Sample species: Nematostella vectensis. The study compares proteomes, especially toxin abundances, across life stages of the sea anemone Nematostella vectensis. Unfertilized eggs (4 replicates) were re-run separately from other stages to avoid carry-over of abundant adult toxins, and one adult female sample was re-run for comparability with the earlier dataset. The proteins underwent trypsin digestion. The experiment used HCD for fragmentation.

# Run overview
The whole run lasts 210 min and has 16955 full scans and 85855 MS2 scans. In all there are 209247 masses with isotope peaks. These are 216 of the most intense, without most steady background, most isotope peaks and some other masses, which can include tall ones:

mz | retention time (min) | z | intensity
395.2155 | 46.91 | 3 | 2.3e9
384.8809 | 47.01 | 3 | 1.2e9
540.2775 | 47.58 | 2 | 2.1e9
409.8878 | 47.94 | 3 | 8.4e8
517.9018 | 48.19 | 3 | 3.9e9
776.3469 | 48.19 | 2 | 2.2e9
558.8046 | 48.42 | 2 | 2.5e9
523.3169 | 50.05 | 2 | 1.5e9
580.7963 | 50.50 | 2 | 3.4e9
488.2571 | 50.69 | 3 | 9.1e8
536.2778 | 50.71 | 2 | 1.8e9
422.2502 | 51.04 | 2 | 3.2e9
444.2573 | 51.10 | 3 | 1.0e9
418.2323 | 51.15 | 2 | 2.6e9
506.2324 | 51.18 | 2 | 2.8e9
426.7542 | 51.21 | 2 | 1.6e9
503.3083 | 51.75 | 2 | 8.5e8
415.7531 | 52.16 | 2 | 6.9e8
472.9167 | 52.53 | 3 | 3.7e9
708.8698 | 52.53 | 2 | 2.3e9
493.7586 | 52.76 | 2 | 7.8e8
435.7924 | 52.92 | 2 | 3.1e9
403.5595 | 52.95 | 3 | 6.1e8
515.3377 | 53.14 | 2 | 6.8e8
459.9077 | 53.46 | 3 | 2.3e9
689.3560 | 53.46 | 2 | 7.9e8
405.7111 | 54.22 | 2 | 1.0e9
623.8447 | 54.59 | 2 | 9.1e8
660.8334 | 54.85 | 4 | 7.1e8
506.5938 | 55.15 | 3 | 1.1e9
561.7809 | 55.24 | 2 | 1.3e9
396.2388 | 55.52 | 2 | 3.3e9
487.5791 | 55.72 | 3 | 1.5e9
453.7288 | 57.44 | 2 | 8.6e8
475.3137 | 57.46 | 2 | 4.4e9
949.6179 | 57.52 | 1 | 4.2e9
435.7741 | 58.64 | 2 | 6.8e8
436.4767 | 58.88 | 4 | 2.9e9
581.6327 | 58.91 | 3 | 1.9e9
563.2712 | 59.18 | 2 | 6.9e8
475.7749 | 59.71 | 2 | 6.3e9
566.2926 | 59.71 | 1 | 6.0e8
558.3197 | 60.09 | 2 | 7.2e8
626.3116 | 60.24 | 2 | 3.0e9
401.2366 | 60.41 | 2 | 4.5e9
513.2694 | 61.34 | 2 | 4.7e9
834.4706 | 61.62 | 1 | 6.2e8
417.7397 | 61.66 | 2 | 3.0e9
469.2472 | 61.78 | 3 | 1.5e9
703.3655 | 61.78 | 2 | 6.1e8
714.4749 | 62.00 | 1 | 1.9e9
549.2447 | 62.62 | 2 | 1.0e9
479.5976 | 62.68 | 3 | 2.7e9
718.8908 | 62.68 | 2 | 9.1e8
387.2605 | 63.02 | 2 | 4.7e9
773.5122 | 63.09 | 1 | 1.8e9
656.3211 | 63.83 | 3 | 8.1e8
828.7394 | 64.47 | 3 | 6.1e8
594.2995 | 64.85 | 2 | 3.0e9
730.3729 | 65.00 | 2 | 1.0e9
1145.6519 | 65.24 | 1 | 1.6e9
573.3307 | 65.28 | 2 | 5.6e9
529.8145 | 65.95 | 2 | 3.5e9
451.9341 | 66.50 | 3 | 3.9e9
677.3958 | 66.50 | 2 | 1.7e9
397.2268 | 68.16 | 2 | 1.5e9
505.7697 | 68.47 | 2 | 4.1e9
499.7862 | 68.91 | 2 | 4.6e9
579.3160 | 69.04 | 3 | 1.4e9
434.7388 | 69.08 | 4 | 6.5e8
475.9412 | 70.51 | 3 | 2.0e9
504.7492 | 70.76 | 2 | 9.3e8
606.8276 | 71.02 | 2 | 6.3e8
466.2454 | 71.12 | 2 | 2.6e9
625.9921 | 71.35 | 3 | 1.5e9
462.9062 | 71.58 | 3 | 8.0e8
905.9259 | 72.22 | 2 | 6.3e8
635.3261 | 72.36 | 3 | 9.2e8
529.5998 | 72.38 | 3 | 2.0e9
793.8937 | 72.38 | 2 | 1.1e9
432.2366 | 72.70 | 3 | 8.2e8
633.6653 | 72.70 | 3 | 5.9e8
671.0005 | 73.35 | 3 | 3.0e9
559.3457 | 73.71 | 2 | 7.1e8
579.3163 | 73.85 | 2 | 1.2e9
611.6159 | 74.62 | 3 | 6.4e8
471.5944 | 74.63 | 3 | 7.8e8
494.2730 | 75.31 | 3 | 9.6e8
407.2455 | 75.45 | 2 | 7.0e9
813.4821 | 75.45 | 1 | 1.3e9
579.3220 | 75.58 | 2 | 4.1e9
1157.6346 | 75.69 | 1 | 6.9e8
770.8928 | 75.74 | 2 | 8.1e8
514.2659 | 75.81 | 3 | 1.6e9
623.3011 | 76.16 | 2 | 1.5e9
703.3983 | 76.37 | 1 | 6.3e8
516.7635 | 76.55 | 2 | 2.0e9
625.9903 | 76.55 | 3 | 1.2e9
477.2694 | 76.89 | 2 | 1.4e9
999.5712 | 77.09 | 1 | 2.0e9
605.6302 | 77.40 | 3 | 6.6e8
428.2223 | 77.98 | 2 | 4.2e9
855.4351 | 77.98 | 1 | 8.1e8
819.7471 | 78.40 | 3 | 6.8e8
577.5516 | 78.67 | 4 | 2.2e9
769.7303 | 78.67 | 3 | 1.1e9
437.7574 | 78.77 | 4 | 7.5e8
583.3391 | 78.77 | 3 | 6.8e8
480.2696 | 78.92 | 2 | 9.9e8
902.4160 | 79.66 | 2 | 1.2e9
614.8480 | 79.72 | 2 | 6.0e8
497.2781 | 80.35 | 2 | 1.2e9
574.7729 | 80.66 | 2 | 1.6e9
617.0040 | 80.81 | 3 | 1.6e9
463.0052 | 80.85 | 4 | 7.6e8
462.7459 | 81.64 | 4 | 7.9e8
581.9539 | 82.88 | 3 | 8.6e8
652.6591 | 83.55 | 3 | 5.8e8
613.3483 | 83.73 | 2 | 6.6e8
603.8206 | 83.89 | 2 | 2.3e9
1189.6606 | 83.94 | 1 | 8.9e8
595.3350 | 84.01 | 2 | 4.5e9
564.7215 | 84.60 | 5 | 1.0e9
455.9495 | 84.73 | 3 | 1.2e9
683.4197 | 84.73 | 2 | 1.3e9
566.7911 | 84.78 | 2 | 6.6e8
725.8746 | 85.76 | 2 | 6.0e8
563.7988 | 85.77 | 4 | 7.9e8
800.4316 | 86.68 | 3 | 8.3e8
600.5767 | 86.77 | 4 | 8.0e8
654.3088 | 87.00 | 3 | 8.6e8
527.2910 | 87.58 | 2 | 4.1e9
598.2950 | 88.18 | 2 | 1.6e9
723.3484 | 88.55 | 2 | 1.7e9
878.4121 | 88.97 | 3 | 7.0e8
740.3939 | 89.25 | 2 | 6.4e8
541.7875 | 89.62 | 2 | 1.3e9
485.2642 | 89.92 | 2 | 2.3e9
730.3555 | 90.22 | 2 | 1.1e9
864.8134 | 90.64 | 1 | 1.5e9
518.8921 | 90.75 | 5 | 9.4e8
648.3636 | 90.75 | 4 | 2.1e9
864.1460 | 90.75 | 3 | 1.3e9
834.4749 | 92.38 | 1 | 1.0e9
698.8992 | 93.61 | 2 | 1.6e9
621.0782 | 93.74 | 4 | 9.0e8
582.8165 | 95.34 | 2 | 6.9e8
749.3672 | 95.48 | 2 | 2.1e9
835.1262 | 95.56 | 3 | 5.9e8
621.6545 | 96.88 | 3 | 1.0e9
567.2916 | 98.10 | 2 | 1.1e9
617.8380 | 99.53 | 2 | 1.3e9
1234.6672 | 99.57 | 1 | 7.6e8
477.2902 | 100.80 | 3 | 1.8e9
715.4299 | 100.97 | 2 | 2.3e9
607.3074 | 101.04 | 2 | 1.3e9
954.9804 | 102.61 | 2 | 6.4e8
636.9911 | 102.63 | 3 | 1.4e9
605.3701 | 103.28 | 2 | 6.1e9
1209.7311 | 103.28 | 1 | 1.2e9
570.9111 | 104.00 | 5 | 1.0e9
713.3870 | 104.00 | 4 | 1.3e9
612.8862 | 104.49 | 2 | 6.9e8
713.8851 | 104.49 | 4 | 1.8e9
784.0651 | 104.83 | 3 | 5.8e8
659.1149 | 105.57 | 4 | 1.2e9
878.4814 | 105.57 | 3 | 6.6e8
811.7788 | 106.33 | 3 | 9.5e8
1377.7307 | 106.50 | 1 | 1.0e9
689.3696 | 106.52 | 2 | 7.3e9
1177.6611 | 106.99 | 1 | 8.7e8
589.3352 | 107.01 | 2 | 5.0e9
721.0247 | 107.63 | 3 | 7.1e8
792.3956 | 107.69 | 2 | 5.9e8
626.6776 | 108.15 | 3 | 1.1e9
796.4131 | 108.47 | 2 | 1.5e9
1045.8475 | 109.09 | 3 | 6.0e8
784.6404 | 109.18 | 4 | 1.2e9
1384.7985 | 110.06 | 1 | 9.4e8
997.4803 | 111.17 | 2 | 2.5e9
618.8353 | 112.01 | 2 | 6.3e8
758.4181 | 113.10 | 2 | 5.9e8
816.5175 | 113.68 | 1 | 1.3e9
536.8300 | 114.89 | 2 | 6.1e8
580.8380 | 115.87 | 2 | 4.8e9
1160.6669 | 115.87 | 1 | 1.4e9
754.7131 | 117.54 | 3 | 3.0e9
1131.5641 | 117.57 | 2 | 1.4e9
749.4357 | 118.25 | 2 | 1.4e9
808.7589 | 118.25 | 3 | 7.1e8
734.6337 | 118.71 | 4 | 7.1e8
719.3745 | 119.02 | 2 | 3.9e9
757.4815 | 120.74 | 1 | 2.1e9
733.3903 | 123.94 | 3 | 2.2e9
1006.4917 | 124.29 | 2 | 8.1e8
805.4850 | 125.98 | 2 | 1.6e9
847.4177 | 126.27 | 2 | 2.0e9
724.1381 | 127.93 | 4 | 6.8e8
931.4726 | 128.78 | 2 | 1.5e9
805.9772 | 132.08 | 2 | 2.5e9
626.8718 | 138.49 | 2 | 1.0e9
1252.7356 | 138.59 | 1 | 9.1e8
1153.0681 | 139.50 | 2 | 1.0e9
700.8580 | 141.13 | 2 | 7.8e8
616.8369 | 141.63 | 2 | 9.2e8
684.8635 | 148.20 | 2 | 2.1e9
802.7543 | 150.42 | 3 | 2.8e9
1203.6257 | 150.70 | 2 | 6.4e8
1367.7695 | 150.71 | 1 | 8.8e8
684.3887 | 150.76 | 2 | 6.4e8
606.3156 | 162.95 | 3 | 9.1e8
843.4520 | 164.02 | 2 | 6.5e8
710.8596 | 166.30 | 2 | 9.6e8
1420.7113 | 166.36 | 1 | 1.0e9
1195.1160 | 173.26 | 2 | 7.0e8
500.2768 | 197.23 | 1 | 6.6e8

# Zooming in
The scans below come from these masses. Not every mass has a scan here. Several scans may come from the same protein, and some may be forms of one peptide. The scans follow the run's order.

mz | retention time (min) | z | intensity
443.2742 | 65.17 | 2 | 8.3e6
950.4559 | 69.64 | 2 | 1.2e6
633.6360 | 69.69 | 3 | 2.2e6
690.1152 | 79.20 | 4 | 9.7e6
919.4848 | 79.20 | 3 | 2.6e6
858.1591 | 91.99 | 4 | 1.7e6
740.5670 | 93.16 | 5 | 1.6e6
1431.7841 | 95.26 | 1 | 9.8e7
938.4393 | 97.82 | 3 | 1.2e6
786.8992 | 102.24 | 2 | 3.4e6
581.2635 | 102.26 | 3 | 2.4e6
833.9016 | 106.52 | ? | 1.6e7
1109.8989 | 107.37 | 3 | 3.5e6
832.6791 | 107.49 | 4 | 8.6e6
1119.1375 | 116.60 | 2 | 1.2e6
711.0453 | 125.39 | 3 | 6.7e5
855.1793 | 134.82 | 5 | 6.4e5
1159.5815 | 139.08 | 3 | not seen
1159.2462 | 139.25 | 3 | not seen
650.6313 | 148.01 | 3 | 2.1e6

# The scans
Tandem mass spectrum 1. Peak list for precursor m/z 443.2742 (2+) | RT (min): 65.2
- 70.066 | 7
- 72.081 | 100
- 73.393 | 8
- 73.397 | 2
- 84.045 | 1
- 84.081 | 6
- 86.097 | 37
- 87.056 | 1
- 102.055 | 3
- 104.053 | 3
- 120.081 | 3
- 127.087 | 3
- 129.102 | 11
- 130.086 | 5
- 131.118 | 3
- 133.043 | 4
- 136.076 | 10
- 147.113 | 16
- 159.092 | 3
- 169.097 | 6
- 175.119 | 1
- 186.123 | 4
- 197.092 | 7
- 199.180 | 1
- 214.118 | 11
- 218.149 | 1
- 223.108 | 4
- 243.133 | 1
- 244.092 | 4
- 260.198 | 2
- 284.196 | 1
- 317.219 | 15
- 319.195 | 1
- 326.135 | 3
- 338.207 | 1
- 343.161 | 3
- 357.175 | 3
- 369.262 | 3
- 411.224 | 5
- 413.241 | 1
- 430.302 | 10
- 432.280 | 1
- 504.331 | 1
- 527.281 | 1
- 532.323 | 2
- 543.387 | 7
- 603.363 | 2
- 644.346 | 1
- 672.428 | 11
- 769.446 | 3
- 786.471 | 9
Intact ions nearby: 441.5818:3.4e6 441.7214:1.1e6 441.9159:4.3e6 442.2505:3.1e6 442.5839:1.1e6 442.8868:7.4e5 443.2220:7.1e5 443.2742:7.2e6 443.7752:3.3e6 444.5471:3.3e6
Peak labels:
ion	m/z
V immonium	72.08
E-H2O immonium	84.05
K-NH3 immonium	84.08
L/I immonium	86.10
N immonium	87.06
E immonium	102.06
y1-H2O	129.10
y1-NH3	130.09
y1	147.11
a2	186.12
b2-NH3	197.09
b2	214.12
internal-EL	243.13
internal-NE	244.09
y2	260.20
internal-LIG	284.20
y3	317.22
b3-NH3	326.14
b3	343.16
internal-NEL	357.18
internal-ELIG	413.24
y4	430.30
y5	543.39
y6	672.43
y7-NH3	769.45
y7	786.47
Proposed sequence: VNELIGIK - almost certain
Protein: 26S proteasome regulatory subunit 7 (NEMVEDRAFT_v1g189255, A7SFJ3)

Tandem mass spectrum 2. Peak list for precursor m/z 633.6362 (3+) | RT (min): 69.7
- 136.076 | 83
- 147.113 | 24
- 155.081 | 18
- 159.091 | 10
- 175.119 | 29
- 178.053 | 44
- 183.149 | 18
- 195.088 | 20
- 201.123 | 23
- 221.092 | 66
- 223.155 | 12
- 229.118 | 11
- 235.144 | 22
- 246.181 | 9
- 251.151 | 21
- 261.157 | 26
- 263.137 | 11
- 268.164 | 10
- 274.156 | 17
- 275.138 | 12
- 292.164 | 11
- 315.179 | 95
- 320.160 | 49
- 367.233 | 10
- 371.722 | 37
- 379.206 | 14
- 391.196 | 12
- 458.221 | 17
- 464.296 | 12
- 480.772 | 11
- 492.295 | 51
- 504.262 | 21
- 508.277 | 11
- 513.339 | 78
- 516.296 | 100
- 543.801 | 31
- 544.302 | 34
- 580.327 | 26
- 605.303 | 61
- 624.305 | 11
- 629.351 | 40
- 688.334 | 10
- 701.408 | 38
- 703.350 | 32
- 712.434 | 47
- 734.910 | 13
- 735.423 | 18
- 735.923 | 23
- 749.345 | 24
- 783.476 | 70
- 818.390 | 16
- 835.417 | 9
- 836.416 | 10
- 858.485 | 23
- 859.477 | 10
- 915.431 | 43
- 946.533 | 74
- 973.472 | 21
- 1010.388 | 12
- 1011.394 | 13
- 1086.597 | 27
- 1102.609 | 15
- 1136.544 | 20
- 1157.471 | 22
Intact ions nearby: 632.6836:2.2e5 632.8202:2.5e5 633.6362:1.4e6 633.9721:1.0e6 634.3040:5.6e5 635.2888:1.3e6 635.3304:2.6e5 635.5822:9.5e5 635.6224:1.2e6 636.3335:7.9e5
Peak labels:
ion	m/z
y1	147.11
b2	195.09
y2	261.16
b6++	315.18
b7++	371.72
b4	379.21
a5	464.30
b9++	480.77
b5	492.30
b6	629.35
b13-NH3++	688.33
y10	1157.47
Proposed sequence: HGIAIHIFAC[Carbamidomethyl]NASMDNK - almost certain
Protein: Homogentisate 1,2-dioxygenase (NEMVEDRAFT_v1g239778, A7RPG9)

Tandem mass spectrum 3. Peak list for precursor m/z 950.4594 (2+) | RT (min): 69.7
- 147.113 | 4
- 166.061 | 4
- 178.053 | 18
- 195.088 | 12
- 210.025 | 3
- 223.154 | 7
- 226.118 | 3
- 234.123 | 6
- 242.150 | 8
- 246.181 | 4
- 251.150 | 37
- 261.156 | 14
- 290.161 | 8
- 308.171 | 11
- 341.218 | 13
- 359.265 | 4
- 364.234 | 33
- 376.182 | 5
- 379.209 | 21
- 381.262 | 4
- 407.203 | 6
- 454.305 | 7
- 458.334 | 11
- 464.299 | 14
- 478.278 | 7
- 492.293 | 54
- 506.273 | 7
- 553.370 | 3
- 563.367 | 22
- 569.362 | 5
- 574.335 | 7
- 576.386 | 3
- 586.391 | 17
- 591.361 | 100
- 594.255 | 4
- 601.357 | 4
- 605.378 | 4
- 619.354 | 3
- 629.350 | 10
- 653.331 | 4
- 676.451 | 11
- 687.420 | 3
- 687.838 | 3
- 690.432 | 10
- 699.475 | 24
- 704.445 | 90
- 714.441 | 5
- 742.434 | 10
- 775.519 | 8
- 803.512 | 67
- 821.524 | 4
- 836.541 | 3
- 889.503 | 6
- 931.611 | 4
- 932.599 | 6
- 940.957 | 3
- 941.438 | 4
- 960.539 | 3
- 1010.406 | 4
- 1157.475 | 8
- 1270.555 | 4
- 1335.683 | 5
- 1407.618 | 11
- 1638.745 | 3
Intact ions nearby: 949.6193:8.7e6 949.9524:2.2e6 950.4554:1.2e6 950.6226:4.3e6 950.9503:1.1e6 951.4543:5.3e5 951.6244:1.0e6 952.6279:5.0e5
Peak labels:
ion	m/z
y1	147.11
b2	195.09
internal-GIA	242.15
y2	261.16
b3-H2O	290.16
b3	308.17
internal-IHI	364.23
y3	376.18
b4	379.21
a5	464.30
b5	492.29
y5	594.26
a6	601.36
b6	629.35
b12++	653.33
b13-H2O++	687.84
a7	714.44
b7	742.43
b8	889.50
p-H2O++	940.96
p-NH3++	941.44
b9	960.54
y9	1010.41
y10	1157.48
y11	1270.56
y12	1407.62
b15	1638.75
Proposed sequence: HGIAIHIFAC[Carbamidomethyl]NASMDNK selected as M+1 - almost certain
Protein: Homogentisate 1,2-dioxygenase (NEMVEDRAFT_v1g239778, A7RPG9)

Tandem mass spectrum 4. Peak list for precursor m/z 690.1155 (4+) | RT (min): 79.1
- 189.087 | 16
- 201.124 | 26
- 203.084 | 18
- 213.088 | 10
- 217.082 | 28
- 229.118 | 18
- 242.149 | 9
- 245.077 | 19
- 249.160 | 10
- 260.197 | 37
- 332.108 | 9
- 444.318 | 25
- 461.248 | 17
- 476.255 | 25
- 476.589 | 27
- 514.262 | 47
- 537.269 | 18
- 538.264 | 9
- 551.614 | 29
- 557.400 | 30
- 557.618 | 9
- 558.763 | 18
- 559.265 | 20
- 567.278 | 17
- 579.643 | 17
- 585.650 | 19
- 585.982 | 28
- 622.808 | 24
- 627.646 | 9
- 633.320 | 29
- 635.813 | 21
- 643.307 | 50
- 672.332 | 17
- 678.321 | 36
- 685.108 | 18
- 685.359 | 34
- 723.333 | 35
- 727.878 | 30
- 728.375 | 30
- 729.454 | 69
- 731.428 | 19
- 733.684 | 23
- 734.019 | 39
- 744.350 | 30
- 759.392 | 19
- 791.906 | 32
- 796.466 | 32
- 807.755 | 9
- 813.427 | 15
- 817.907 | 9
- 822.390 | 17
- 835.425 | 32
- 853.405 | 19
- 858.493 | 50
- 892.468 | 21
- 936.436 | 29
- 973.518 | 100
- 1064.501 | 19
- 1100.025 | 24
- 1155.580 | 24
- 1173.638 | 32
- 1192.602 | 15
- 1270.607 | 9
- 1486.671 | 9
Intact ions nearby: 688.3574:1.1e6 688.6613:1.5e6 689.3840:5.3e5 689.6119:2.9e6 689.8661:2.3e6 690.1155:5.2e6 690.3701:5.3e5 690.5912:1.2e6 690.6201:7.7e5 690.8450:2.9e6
Peak labels:
ion	m/z
internal-SL	201.12
internal-ED-CO	217.08
internal-LD	229.12
internal-IQ	242.15
internal-ED	245.08
y2	260.20
y4	444.32
b4	514.26
y5	557.40
b9++	558.76
b9++ 13C	559.27
y16+++	585.65
y16+++ 13C	585.98
b10++	622.81
b16+++	633.32
b5	643.31
p-H2O++++	685.11
p-NH3++++	685.36
b12++	727.88
b12++ 13C	728.38
y7	729.45
b19+++	733.68
b19+++ 13C	734.02
b6	744.35
b13++	791.91
b14++	835.43
y8	858.49
y9	973.52
b19++	1100.03
y11	1173.64
Proposed sequence: IREDETKEDKPIQSLDEGDIALLK selected as M+2 - almost certain
Protein: 26S proteasome regulatory subunit 7 (NEMVEDRAFT_v1g189255, A7SFJ3)

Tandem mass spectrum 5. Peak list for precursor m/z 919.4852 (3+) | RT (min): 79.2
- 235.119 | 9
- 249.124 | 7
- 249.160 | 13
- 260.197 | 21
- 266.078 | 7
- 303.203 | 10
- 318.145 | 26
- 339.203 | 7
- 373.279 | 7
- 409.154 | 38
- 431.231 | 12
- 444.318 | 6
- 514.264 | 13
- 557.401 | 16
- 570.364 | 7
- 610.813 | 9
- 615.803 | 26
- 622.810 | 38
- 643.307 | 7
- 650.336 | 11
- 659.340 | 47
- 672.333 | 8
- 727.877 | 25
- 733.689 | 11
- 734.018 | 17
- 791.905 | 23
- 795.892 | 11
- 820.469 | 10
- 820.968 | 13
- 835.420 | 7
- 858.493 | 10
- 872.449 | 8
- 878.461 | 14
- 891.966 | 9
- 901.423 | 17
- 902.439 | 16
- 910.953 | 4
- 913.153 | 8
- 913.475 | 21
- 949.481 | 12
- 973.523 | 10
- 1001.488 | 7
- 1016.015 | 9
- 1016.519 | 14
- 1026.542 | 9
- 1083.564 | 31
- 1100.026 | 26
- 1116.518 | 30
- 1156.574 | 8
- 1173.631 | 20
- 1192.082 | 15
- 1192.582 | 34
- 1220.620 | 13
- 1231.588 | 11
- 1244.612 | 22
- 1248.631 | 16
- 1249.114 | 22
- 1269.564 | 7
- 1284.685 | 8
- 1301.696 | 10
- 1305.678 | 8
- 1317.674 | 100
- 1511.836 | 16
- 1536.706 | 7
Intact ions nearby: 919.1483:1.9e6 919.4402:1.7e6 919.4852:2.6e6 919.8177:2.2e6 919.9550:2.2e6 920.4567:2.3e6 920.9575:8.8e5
Peak labels:
ion	m/z
b4-NH3++	249.12
y2	260.20
internal-PIQ	339.20
y3	373.28
y4	444.32
b4	514.26
y5	557.40
b10++	622.81
b5	643.31
b12++	727.88
b13++	791.91
y15++	820.47
y15++ 13C	820.97
b14++	835.42
y8	858.49
b7	872.45
b15++	891.97
p-H2O+++	913.15
p-NH3+++	913.48
b16++	949.48
y9	973.52
b8	1001.49
b19++	1100.03
b9	1116.52
b20++	1156.57
y11	1173.63
b21++	1192.08
b21++ 13C	1192.58
b10	1244.61
b22++	1248.63
y12-NH3	1284.69
y12	1301.70
y14	1511.84
Proposed sequence: IREDETKEDKPIQSLDEGDIALLK selected as M+1 - almost certain
Protein: 26S proteasome regulatory subunit 7 (NEMVEDRAFT_v1g189255, A7SFJ3)

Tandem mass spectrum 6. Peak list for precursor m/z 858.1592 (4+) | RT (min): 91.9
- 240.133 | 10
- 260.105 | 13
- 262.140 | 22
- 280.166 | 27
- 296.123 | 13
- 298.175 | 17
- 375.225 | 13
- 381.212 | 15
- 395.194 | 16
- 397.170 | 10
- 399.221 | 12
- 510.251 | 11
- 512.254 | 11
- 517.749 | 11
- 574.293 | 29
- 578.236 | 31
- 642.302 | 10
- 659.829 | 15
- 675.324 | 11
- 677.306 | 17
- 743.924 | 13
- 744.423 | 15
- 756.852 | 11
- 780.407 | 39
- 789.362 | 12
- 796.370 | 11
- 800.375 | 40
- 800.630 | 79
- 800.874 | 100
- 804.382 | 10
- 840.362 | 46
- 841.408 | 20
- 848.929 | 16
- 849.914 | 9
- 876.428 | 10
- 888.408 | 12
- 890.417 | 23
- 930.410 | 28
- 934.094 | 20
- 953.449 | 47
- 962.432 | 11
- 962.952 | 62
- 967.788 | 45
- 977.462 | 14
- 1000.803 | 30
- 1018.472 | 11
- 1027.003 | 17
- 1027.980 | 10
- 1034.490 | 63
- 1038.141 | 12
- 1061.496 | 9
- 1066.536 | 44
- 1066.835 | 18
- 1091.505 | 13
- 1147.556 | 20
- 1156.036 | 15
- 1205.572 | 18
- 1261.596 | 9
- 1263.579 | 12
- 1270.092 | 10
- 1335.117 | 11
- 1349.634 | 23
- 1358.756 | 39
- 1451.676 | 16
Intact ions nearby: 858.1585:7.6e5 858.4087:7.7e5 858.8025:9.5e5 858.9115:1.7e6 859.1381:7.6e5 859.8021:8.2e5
Peak labels:
ion	m/z
y2	262.14
a3	298.18
y3	375.23
internal-PTVT	399.22
y9++	517.75
y10++	574.29
y17+++	642.30
y12++	675.32
y13++	756.85
y28++++	800.38
y28++++ 13C	800.63
y28++++ 13C2	800.87
y23+++	890.42
y24+++	934.09
y17++	962.95
y25+++	967.79
y8	977.46
y26+++	1000.80
y18-NH3++	1018.47
y18++	1027.00
y9	1034.49
y28+++	1066.84
y19++	1091.51
y10	1147.56
y20++	1156.04
y21++	1205.57
y23++	1335.12
y12	1349.63
Proposed sequence: IDPTVTMMQVEEKPDVTYSDIGGC[Carbamidomethyl]KEQIDK selected as M+3 - highly likely; else IDPTVTMMQ[Deamidated]VEEKPDVTYSDIGGC[Carbamidomethyl]KEQIDK selected as M+2 - less likely
Protein: 26S proteasome regulatory subunit 7 (NEMVEDRAFT_v1g189255, A7SFJ3)

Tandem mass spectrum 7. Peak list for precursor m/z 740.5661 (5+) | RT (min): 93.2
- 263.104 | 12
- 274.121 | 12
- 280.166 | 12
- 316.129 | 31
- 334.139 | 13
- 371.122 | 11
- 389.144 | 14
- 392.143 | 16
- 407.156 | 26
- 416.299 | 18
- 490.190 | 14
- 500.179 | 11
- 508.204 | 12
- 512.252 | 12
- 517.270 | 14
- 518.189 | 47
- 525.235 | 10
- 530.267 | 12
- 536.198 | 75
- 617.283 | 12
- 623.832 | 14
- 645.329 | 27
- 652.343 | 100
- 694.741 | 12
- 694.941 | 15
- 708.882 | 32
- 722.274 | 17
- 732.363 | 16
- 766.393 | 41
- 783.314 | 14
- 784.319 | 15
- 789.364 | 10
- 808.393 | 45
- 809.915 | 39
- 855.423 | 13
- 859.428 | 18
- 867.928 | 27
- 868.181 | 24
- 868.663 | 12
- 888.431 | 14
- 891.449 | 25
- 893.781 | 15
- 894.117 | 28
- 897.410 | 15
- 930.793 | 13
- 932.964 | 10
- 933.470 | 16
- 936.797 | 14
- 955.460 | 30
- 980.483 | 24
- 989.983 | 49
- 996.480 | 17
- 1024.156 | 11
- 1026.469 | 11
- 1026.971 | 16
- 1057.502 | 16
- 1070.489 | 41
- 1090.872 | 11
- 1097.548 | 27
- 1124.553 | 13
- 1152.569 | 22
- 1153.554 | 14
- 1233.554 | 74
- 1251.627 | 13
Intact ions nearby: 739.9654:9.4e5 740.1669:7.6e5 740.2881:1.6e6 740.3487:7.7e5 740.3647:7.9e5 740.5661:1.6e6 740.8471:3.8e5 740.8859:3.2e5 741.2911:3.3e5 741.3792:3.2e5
Peak labels:
ion	m/z
y3	416.30
internal-PTVTM	530.27
y10++	623.83
y11++	652.34
y12++	708.88
y13++	766.39
y14++	809.92
y15++	891.45
y23+++	893.78
y23+++ 13C	894.12
y16-H2O++	932.96
y16-NH3++	933.47
y27+++	1057.50
y19++	1097.55
y20-H2O++	1152.57
Proposed sequence: IDPTVTMMQVEEKPDVTYSDIGGC[Carbamidomethyl]KEQIDKLR selected as M+3 - highly likely
Protein: 26S proteasome regulatory subunit 7 (NEMVEDRAFT_v1g189255, A7SFJ3)

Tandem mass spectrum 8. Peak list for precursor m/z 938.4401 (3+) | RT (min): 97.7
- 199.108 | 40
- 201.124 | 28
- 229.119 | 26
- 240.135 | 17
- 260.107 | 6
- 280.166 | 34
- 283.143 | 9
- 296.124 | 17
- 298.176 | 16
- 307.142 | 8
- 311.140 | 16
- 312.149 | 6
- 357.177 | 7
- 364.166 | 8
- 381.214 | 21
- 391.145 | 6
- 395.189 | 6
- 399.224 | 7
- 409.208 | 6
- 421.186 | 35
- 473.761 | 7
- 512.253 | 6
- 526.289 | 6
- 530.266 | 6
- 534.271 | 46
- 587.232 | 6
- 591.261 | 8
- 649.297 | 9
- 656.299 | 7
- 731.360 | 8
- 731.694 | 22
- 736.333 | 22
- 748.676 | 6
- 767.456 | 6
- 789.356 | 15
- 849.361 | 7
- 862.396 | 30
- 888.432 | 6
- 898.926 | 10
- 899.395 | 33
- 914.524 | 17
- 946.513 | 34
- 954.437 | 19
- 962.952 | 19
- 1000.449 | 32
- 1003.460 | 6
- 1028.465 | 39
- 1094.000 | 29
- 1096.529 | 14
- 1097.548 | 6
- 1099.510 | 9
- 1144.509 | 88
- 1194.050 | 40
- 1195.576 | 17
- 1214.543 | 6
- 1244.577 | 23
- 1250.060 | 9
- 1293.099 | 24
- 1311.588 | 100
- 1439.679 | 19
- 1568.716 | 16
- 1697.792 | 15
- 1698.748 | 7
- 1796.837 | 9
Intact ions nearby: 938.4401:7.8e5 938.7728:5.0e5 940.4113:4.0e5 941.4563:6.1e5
Peak labels:
ion	m/z
internal-PT	199.11
a2	201.12
b2	229.12
internal-MQ	260.11
a3	298.18
y2	307.14
internal-QVE	357.18
y3	364.17
internal-MMQ	391.15
internal-PTVT	399.22
b4-H2O	409.21
y4	421.19
b5	526.29
internal-PTVTM	530.27
y5	534.27
y6	649.30
y12++	656.30
y7	736.33
y16++	898.93
y8	899.40
y17-NH3++	954.44
y17++	962.95
y9	1000.45
y18++	1028.47
y19++	1094.00
y10	1099.51
y20++	1144.51
y21++	1194.05
y11	1214.54
y22++	1244.58
y23++	1293.10
y12	1311.59
y13	1439.68
y14	1568.72
y15	1697.79
y16	1796.84
Proposed sequence: IDPTVTMMQVEEKPDVTYSDIGGC[Carbamidomethyl]K - almost certain
Protein: 26S proteasome regulatory subunit 7 (NEMVEDRAFT_v1g189255, A7SFJ3)

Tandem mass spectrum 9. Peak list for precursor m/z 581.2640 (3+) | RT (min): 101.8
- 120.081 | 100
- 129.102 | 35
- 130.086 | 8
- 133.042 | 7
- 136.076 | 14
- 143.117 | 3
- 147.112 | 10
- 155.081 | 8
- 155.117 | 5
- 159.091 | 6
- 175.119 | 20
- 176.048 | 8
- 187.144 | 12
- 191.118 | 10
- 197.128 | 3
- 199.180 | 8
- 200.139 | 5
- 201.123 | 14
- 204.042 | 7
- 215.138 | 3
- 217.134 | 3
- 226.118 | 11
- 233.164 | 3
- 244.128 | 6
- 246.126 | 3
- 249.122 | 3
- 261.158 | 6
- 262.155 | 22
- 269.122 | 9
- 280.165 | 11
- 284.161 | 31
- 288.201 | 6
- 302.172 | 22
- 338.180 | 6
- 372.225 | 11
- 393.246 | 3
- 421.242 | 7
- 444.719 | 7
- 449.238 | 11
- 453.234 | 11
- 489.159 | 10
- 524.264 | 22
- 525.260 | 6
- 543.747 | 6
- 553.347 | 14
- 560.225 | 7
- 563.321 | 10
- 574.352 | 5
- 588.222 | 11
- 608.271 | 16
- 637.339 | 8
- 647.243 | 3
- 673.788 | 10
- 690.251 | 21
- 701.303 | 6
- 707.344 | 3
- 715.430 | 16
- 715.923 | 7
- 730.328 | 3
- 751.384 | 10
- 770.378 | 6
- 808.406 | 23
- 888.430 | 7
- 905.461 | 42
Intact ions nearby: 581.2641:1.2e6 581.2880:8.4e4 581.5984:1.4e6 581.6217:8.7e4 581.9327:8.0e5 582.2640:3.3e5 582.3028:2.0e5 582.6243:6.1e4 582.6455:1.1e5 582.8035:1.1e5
Peak labels: none made
Proposed sequence: unknown

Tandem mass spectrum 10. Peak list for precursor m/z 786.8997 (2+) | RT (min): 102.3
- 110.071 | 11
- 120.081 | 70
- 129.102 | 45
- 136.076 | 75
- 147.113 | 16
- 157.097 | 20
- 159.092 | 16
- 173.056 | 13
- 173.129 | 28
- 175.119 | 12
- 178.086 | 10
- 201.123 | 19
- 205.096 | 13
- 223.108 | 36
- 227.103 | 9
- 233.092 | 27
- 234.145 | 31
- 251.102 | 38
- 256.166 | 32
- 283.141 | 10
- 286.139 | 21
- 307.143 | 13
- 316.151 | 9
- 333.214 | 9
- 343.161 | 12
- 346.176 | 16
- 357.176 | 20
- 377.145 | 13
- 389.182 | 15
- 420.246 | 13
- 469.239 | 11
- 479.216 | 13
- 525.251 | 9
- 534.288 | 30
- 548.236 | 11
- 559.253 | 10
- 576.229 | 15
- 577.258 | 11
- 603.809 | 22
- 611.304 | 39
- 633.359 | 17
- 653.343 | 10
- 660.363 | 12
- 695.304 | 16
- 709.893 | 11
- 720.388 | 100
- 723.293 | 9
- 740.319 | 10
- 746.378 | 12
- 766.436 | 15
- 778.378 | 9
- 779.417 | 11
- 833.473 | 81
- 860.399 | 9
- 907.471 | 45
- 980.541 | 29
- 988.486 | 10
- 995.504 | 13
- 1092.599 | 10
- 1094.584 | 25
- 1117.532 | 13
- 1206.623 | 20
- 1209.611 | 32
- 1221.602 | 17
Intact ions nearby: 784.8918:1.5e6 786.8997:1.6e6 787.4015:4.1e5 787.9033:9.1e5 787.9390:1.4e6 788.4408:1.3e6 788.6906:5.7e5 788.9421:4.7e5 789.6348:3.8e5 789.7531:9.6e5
Peak labels:
ion	m/z
F immonium	120.08
y1-H2O	129.10
Y immonium	136.08
y1	147.11
internal-SL-CO	173.13
internal-SL	201.12
a2	223.11
b2-H2O	233.09
y2	234.15
b2	251.10
internal-SLD	316.15
y3	333.21
internal-LDN	343.16
b3-H2O	346.18
internal-DNF	377.15
y4	420.25
b4	479.22
y5	534.29
b5-NH3	576.23
y6	633.36
y12-NH3++	653.34
y7	720.39
b6-NH3	723.29
b6	740.32
p-NH3++	778.38
y8	833.47
y9	980.54
y10	1094.58
y11	1209.61
Proposed sequence: YSLDNFISVNSVSK - almost certain
Protein: Homogentisate 1,2-dioxygenase (NEMVEDRAFT_v1g239778, A7RPG9)

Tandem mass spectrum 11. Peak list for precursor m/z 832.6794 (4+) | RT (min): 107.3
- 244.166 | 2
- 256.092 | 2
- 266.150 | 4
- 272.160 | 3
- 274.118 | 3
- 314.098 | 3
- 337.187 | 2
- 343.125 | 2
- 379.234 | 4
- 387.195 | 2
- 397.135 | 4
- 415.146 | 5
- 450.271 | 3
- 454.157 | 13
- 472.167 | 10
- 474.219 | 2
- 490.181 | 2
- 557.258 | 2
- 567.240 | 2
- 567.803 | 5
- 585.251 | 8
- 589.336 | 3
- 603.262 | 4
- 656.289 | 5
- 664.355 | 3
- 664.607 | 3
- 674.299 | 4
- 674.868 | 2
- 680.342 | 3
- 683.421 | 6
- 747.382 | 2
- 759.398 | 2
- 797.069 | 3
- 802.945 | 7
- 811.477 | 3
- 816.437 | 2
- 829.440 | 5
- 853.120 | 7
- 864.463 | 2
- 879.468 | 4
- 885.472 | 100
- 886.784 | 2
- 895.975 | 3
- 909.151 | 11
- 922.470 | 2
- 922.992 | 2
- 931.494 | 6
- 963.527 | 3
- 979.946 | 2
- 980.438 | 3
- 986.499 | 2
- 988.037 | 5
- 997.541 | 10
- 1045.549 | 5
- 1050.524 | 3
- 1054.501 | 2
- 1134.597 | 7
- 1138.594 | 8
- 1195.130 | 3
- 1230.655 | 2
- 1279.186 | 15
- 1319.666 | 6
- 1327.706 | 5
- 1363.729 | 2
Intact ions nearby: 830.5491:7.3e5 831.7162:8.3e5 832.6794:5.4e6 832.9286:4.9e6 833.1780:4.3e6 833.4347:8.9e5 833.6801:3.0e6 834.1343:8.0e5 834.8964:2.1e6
Peak labels:
ion	m/z
internal-APP	266.15
internal-TGL	272.16
b3-H2O	314.10
internal-APPA	337.19
internal-LAPP	379.23
b4-H2O	415.15
b5-H2O	472.17
b5	490.18
y10++	567.80
b6-H2O	585.25
b6	603.26
b7-H2O	656.29
b7	674.30
y12++	674.87
internal-PPALWD	680.34
y6	683.42
y20+++	759.40
y14++	802.95
y7	811.48
y23+++	853.12
y24+++	885.47
y16++	895.98
y25+++	909.15
y17-NH3++	922.99
y17++	931.49
y18++	988.04
y9	997.54
y19++	1045.55
y10	1134.60
y20++	1138.59
y21++	1195.13
y22++	1230.66
y23++	1279.19
y24++	1327.71
Proposed sequence: ESDTGLAPPALWDLAADKQTLHGEQPLQVAR - almost certain
Protein: 26S proteasome regulatory subunit 7 (NEMVEDRAFT_v1g189255, A7SFJ3)

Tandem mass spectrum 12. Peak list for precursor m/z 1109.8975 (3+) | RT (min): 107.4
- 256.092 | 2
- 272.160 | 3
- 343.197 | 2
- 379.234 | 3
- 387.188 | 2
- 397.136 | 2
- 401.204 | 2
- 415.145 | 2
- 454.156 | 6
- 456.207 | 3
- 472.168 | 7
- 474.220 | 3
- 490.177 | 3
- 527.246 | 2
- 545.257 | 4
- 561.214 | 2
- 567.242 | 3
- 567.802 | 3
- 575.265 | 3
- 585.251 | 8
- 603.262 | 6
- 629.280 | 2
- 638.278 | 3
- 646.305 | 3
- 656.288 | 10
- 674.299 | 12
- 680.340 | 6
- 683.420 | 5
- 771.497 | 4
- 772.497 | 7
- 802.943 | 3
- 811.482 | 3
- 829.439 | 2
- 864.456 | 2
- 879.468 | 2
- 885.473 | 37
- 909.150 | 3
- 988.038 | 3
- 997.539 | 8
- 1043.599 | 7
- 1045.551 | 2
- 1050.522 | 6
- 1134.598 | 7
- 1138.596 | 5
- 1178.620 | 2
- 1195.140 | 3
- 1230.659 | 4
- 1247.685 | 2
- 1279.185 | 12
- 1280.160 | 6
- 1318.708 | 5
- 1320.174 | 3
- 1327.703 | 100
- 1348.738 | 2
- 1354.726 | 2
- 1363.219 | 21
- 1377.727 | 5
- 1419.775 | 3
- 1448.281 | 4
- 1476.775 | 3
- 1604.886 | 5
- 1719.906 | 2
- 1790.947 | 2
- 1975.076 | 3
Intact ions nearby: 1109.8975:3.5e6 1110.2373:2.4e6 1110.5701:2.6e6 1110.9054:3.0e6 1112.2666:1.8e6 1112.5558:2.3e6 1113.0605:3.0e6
The same neutral mass as scan 11, in a different charge state and at about the same time. Shared peaks include that scan's y14++, y18++, y19++, y20++, y21++, y22++, y23++ and y24++.
Peak labels:
ion	m/z
internal-TGL	272.16
internal-QTL	343.20
internal-LAPP	379.23
internal-DTGL	387.19
b4-H2O	415.15
b5-H2O	472.17
b5	490.18
y10++	567.80
a6	575.27
b6-H2O	585.25
b6	603.26
a7	646.31
b7-H2O	656.29
b7	674.30
internal-PPALWD	680.34
y6	683.42
y14++	802.94
y7	811.48
y18++	988.04
y9	997.54
y19++	1045.55
y10	1134.60
y20++	1138.60
y21++	1195.14
y22++	1230.66
y11	1247.69
y23++	1279.19
y24-H2O++	1318.71
y24++	1327.70
y12	1348.74
y25-NH3++	1354.73
y25++	1363.22
y26++	1419.78
y27++	1448.28
y13	1476.78
y14	1604.89
y15	1719.91
y16	1790.95
y18	1975.08
Proposed sequence: ESDTGLAPPALWDLAADKQTLHGEQPLQVAR - highly likely
Protein: 26S proteasome regulatory subunit 7 (NEMVEDRAFT_v1g189255, A7SFJ3)

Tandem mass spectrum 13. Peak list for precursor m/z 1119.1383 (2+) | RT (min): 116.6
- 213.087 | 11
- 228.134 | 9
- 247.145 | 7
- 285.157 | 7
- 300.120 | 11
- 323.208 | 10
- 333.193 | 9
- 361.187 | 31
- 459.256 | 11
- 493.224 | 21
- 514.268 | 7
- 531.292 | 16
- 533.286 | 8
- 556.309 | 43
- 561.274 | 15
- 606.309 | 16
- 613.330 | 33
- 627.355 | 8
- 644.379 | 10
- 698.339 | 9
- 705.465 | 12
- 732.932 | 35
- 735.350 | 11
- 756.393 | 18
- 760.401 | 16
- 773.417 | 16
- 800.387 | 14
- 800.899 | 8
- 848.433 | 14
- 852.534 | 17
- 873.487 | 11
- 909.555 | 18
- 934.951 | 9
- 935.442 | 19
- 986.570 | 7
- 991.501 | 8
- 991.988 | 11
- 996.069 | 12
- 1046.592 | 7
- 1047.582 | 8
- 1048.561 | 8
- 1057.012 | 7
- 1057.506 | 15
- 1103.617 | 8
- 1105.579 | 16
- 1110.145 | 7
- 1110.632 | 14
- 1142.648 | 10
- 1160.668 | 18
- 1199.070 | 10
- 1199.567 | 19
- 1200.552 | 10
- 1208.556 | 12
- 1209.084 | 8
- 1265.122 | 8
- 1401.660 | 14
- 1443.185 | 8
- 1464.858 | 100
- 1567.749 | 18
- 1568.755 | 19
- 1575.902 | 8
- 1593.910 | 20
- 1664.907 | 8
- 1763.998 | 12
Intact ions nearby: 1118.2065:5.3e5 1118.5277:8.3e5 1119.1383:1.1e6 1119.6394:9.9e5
Peak labels:
ion	m/z
internal-NL	228.13
b2	247.15
internal-NLG	285.16
internal-PPK	323.21
a3	333.19
b3	361.19
y5	459.26
b5-NH3	514.27
b5	531.29
y6	556.31
y7	613.33
b6-NH3	627.36
b6	644.38
y15++	732.93
b7-NH3	756.39
y8	760.40
b7	773.42
y9	873.49
y10	986.57
y20++	996.07
p-H2O++	1110.15
p-NH3++	1110.63
y12	1142.65
y15	1464.86
y16-H2O	1575.90
y16	1593.91
y18	1764.00
Proposed sequence: FVNLGIEPPKGVLLFGPPGTGK - almost certain
Protein: 26S proteasome regulatory subunit 7 (NEMVEDRAFT_v1g189255, A7SFJ3)

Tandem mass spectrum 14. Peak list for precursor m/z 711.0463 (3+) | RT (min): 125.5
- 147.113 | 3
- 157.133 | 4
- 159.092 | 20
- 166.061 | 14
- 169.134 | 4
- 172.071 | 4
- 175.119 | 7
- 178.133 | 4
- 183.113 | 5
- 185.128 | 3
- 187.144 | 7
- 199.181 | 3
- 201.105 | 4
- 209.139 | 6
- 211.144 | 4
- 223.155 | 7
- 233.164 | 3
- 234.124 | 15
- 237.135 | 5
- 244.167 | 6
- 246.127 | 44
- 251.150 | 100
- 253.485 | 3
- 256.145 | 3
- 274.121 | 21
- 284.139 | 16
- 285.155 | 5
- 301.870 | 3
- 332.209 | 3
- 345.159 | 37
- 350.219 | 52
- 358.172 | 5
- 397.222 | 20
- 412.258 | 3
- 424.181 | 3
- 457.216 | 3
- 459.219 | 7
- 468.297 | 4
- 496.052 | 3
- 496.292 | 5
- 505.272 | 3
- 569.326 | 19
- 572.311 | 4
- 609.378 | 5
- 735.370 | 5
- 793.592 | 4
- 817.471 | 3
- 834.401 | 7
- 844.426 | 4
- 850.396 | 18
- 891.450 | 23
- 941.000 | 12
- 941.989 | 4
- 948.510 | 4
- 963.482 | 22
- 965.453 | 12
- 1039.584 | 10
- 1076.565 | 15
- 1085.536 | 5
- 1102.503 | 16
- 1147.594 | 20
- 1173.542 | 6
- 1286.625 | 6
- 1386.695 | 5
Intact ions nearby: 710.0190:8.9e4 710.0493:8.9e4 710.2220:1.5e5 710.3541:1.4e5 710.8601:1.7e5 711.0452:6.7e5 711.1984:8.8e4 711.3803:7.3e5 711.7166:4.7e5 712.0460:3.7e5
Peak labels:
ion	m/z
y1	147.11
W immonium	159.09
a2	223.16
b2	251.15
b3-H2O	332.21
b3	350.22
internal-PWL	397.22
internal-VPWL	496.29
internal-PWLVL	609.38
y7	834.40
y15++	891.45
y16++	941.00
y8	965.45
y9	1102.50
y10	1173.54
y11	1286.63
Proposed sequence: LHVPWLVLAHMAEEMNLK - almost certain
Protein: Anoctamin (NEMVEDRAFT_v1g30994, A7RKU8)

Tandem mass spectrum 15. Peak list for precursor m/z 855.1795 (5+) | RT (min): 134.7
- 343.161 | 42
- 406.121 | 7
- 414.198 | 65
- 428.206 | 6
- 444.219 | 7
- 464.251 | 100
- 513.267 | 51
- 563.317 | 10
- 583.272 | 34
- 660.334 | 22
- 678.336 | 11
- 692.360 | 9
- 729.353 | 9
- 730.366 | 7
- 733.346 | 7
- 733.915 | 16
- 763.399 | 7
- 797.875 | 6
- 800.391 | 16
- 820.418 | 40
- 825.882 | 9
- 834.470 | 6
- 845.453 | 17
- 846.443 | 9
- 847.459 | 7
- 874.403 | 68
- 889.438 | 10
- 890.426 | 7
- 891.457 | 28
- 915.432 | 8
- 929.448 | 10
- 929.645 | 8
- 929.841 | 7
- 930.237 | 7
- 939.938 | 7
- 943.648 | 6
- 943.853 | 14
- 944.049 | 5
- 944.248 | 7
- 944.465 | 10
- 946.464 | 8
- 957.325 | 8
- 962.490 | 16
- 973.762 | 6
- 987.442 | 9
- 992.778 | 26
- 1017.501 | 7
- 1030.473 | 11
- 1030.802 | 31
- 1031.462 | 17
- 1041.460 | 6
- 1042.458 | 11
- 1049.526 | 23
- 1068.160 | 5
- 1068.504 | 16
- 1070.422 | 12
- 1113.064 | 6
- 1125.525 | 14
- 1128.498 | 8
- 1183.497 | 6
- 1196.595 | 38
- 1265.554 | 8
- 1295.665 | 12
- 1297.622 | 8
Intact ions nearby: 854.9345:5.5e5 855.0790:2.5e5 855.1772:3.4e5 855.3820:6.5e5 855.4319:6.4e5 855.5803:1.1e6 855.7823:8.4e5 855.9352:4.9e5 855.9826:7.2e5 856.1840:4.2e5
Peak labels:
ion	m/z
b3	406.12
y4	444.22
y17+++	583.27
y6-H2O	660.33
y6	678.34
y13++	733.35
y16++	825.88
y17++	874.40
y18++	939.94
b8	957.33
y27+++	973.76
y28+++	992.78
y29+++	1030.47
y29+++ 13C	1030.80
y9	1041.46
y30+++	1068.16
y30+++ 13C	1068.50
b9	1070.42
y10	1128.50
b10	1183.50
y11	1265.55
Proposed sequence: NC[Carbamidomethyl]MSEFMGLILGSYEAKEEGFMPGGASLHSMMTPHGPDR - highly likely
Protein: Homogentisate 1,2-dioxygenase (NEMVEDRAFT_v1g239778, A7RPG9)

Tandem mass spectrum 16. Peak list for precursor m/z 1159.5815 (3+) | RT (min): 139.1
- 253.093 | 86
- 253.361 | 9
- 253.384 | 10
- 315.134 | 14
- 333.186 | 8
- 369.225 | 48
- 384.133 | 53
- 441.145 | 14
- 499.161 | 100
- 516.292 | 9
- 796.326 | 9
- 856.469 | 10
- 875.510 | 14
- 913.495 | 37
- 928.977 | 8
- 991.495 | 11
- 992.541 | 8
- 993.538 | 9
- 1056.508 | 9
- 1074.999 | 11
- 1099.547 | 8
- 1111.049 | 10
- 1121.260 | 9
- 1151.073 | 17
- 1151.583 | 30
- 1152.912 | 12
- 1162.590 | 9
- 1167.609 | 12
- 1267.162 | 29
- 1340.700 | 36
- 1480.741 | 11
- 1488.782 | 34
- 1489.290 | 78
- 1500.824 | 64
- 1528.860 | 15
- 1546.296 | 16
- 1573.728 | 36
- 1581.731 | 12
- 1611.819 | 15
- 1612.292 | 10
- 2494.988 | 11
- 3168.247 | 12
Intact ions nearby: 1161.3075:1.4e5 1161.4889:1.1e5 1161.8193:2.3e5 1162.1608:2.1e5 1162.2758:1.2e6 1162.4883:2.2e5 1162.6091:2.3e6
Peak labels:
ion	m/z
b2	253.09
y3	369.23
b3	384.13
b4	499.16
y4	516.29
b7	796.33
y7	875.51
p-H2O+++	1152.91
y27++	1488.78
y27++ 13C	1489.29
y14	1500.82
y28++	1546.30
y29++	1611.82
Proposed sequence: DHMDPSIFTVLTC[Carbamidomethyl]QSNKPGTAIADFVIFPPR selected as M+2 - highly likely
Protein: Homogentisate 1,2-dioxygenase (NEMVEDRAFT_v1g239778, A7RPG9)

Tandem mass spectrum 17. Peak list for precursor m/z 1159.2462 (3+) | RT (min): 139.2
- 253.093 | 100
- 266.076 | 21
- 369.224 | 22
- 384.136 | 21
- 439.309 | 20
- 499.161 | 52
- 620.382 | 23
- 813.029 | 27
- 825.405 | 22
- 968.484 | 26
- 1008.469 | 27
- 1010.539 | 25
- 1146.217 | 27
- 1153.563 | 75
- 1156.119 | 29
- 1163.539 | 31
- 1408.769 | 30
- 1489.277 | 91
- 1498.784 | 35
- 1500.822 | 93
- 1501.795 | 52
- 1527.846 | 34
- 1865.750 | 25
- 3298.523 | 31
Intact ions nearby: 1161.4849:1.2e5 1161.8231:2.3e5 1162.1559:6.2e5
Peak labels:
ion	m/z
b2	253.09
y3	369.22
b3	384.14
b4	499.16
y14	1500.82
Proposed sequence: DHMDPSIFTVLTC[Carbamidomethyl]QSNKPGTAIADFVIFPPR selected as M+1 - less likely; else DHMDPSIFTVLTC[Carbamidomethyl]QSN[Deamidated]KPGTAIADFVIFPPR - less likely; else DHMDPSIFTVLTC[Carbamidomethyl]Q[Deamidated]SNKPGTAIADFVIFPPR - less likely
Protein: Homogentisate 1,2-dioxygenase (NEMVEDRAFT_v1g239778, A7RPG9), if the peptide is right

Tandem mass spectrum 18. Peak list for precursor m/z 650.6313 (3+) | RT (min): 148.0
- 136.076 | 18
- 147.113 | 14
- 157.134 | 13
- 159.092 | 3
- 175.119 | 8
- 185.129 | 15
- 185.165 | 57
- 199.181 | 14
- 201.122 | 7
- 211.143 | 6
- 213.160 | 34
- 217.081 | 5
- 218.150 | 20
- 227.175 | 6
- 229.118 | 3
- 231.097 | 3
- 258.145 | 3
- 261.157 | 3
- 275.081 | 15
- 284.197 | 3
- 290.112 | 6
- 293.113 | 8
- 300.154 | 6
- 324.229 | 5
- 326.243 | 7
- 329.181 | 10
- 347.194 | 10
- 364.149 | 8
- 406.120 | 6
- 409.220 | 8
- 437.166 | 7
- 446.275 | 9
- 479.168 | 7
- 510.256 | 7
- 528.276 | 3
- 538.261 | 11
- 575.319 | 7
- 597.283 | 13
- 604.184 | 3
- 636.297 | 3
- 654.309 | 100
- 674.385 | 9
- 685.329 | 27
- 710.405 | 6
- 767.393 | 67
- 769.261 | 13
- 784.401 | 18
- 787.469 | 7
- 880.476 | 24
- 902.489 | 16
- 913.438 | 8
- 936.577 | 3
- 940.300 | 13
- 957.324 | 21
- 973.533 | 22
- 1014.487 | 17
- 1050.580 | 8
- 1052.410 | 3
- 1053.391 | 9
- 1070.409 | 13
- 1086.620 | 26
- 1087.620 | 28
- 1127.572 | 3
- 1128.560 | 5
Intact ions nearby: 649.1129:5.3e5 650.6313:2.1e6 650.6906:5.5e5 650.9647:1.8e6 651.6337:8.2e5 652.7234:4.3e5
Relative to scan 15, the neutral mass is about 2321.99 Da lighter. Recurring here: that scan's b3, b8 and b9.
Peak labels:
ion	m/z
Y immonium	136.08
y1	147.11
internal-LI-CO	199.18
y2-NH3	201.12
internal-SE	217.08
y2	218.15
internal-LI	227.18
internal-LGS	258.15
b2	275.08
internal-GLI	284.20
internal-YE	293.11
y3-H2O	329.18
y3	347.19
internal-SEF	364.15
b3	406.12
internal-GSYE	437.17
y4	510.26
y5	597.28
b5-H2O	604.18
y6-H2O	636.30
y6	654.31
y7	767.39
b6	769.26
y8	880.48
b8-NH3	940.30
b8	957.32
y10	1050.58
b9-NH3	1053.39
b9	1070.41
Proposed sequence: NC[Carbamidomethyl]MSEFMGLILGSYEAK - almost certain
Protein: Homogentisate 1,2-dioxygenase (NEMVEDRAFT_v1g239778, A7RPG9)

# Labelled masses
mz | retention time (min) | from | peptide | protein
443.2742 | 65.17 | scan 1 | VNELIGIK | 26S proteasome regulatory subunit 7 (A7SFJ3)
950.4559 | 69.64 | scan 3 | HGIAIHIFAC[Carbamidomethyl]NASMDNK selected as M+1 | Homogentisate 1,2-dioxygenase (A7RPG9)
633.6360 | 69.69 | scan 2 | HGIAIHIFAC[Carbamidomethyl]NASMDNK | Homogentisate 1,2-dioxygenase (A7RPG9)
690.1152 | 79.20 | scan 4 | IREDETKEDKPIQSLDEGDIALLK selected as M+2 | 26S proteasome regulatory subunit 7 (A7SFJ3)
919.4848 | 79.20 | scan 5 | IREDETKEDKPIQSLDEGDIALLK selected as M+1 | 26S proteasome regulatory subunit 7 (A7SFJ3)
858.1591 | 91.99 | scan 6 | IDPTVTMMQVEEKPDVTYSDIGGC[Carbamidomethyl]KEQIDK selected as M+3 | 26S proteasome regulatory subunit 7 (A7SFJ3)
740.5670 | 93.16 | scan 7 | IDPTVTMMQVEEKPDVTYSDIGGC[Carbamidomethyl]KEQIDKLR selected as M+3 | 26S proteasome regulatory subunit 7 (A7SFJ3)
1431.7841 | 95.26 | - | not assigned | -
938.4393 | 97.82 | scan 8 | IDPTVTMMQVEEKPDVTYSDIGGC[Carbamidomethyl]K | 26S proteasome regulatory subunit 7 (A7SFJ3)
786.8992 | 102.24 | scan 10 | YSLDNFISVNSVSK | Homogentisate 1,2-dioxygenase (A7RPG9)
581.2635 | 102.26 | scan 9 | not assigned | -
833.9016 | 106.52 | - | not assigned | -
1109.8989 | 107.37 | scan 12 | ESDTGLAPPALWDLAADKQTLHGEQPLQVAR | 26S proteasome regulatory subunit 7 (A7SFJ3)
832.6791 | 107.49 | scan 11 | ESDTGLAPPALWDLAADKQTLHGEQPLQVAR | 26S proteasome regulatory subunit 7 (A7SFJ3)
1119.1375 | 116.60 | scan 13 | FVNLGIEPPKGVLLFGPPGTGK | 26S proteasome regulatory subunit 7 (A7SFJ3)
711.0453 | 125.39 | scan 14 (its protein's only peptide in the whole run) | LHVPWLVLAHMAEEMNLK | Anoctamin (A7RKU8) (rests on one peptide)
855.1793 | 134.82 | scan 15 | NC[Carbamidomethyl]MSEFMGLILGSYEAKEEGFMPGGASLHSMMTPHGPDR | Homogentisate 1,2-dioxygenase (A7RPG9)
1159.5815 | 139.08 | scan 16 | DHMDPSIFTVLTC[Carbamidomethyl]QSNKPGTAIADFVIFPPR selected as M+2 | Homogentisate 1,2-dioxygenase (A7RPG9)
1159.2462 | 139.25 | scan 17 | DHMDPSIFTVLTC[Carbamidomethyl]QSNKPGTAIADFVIFPPR selected as M+1 (only a guess) | Homogentisate 1,2-dioxygenase (A7RPG9), if the peptide is right
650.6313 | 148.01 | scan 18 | NC[Carbamidomethyl]MSEFMGLILGSYEAK | Homogentisate 1,2-dioxygenase (A7RPG9)

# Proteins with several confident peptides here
- Scans 1, 4, 5, 6, 7, 8, 11, 12 and 13: 7 peptides of 26S proteasome regulatory subunit 7 (NEMVEDRAFT_v1g189255, A7SFJ3). These scans cover residues 12-35, 60-98, 158-189 and 202-223 of its 434 residues.
- Scans 2, 3, 10, 15, 16 and 18: 5 peptides of Homogentisate 1,2-dioxygenase (NEMVEDRAFT_v1g239778, A7RPG9). These scans cover residues 126-142, 273-317 and 333-371 of its 435 residues. Scan 17 may belong here too.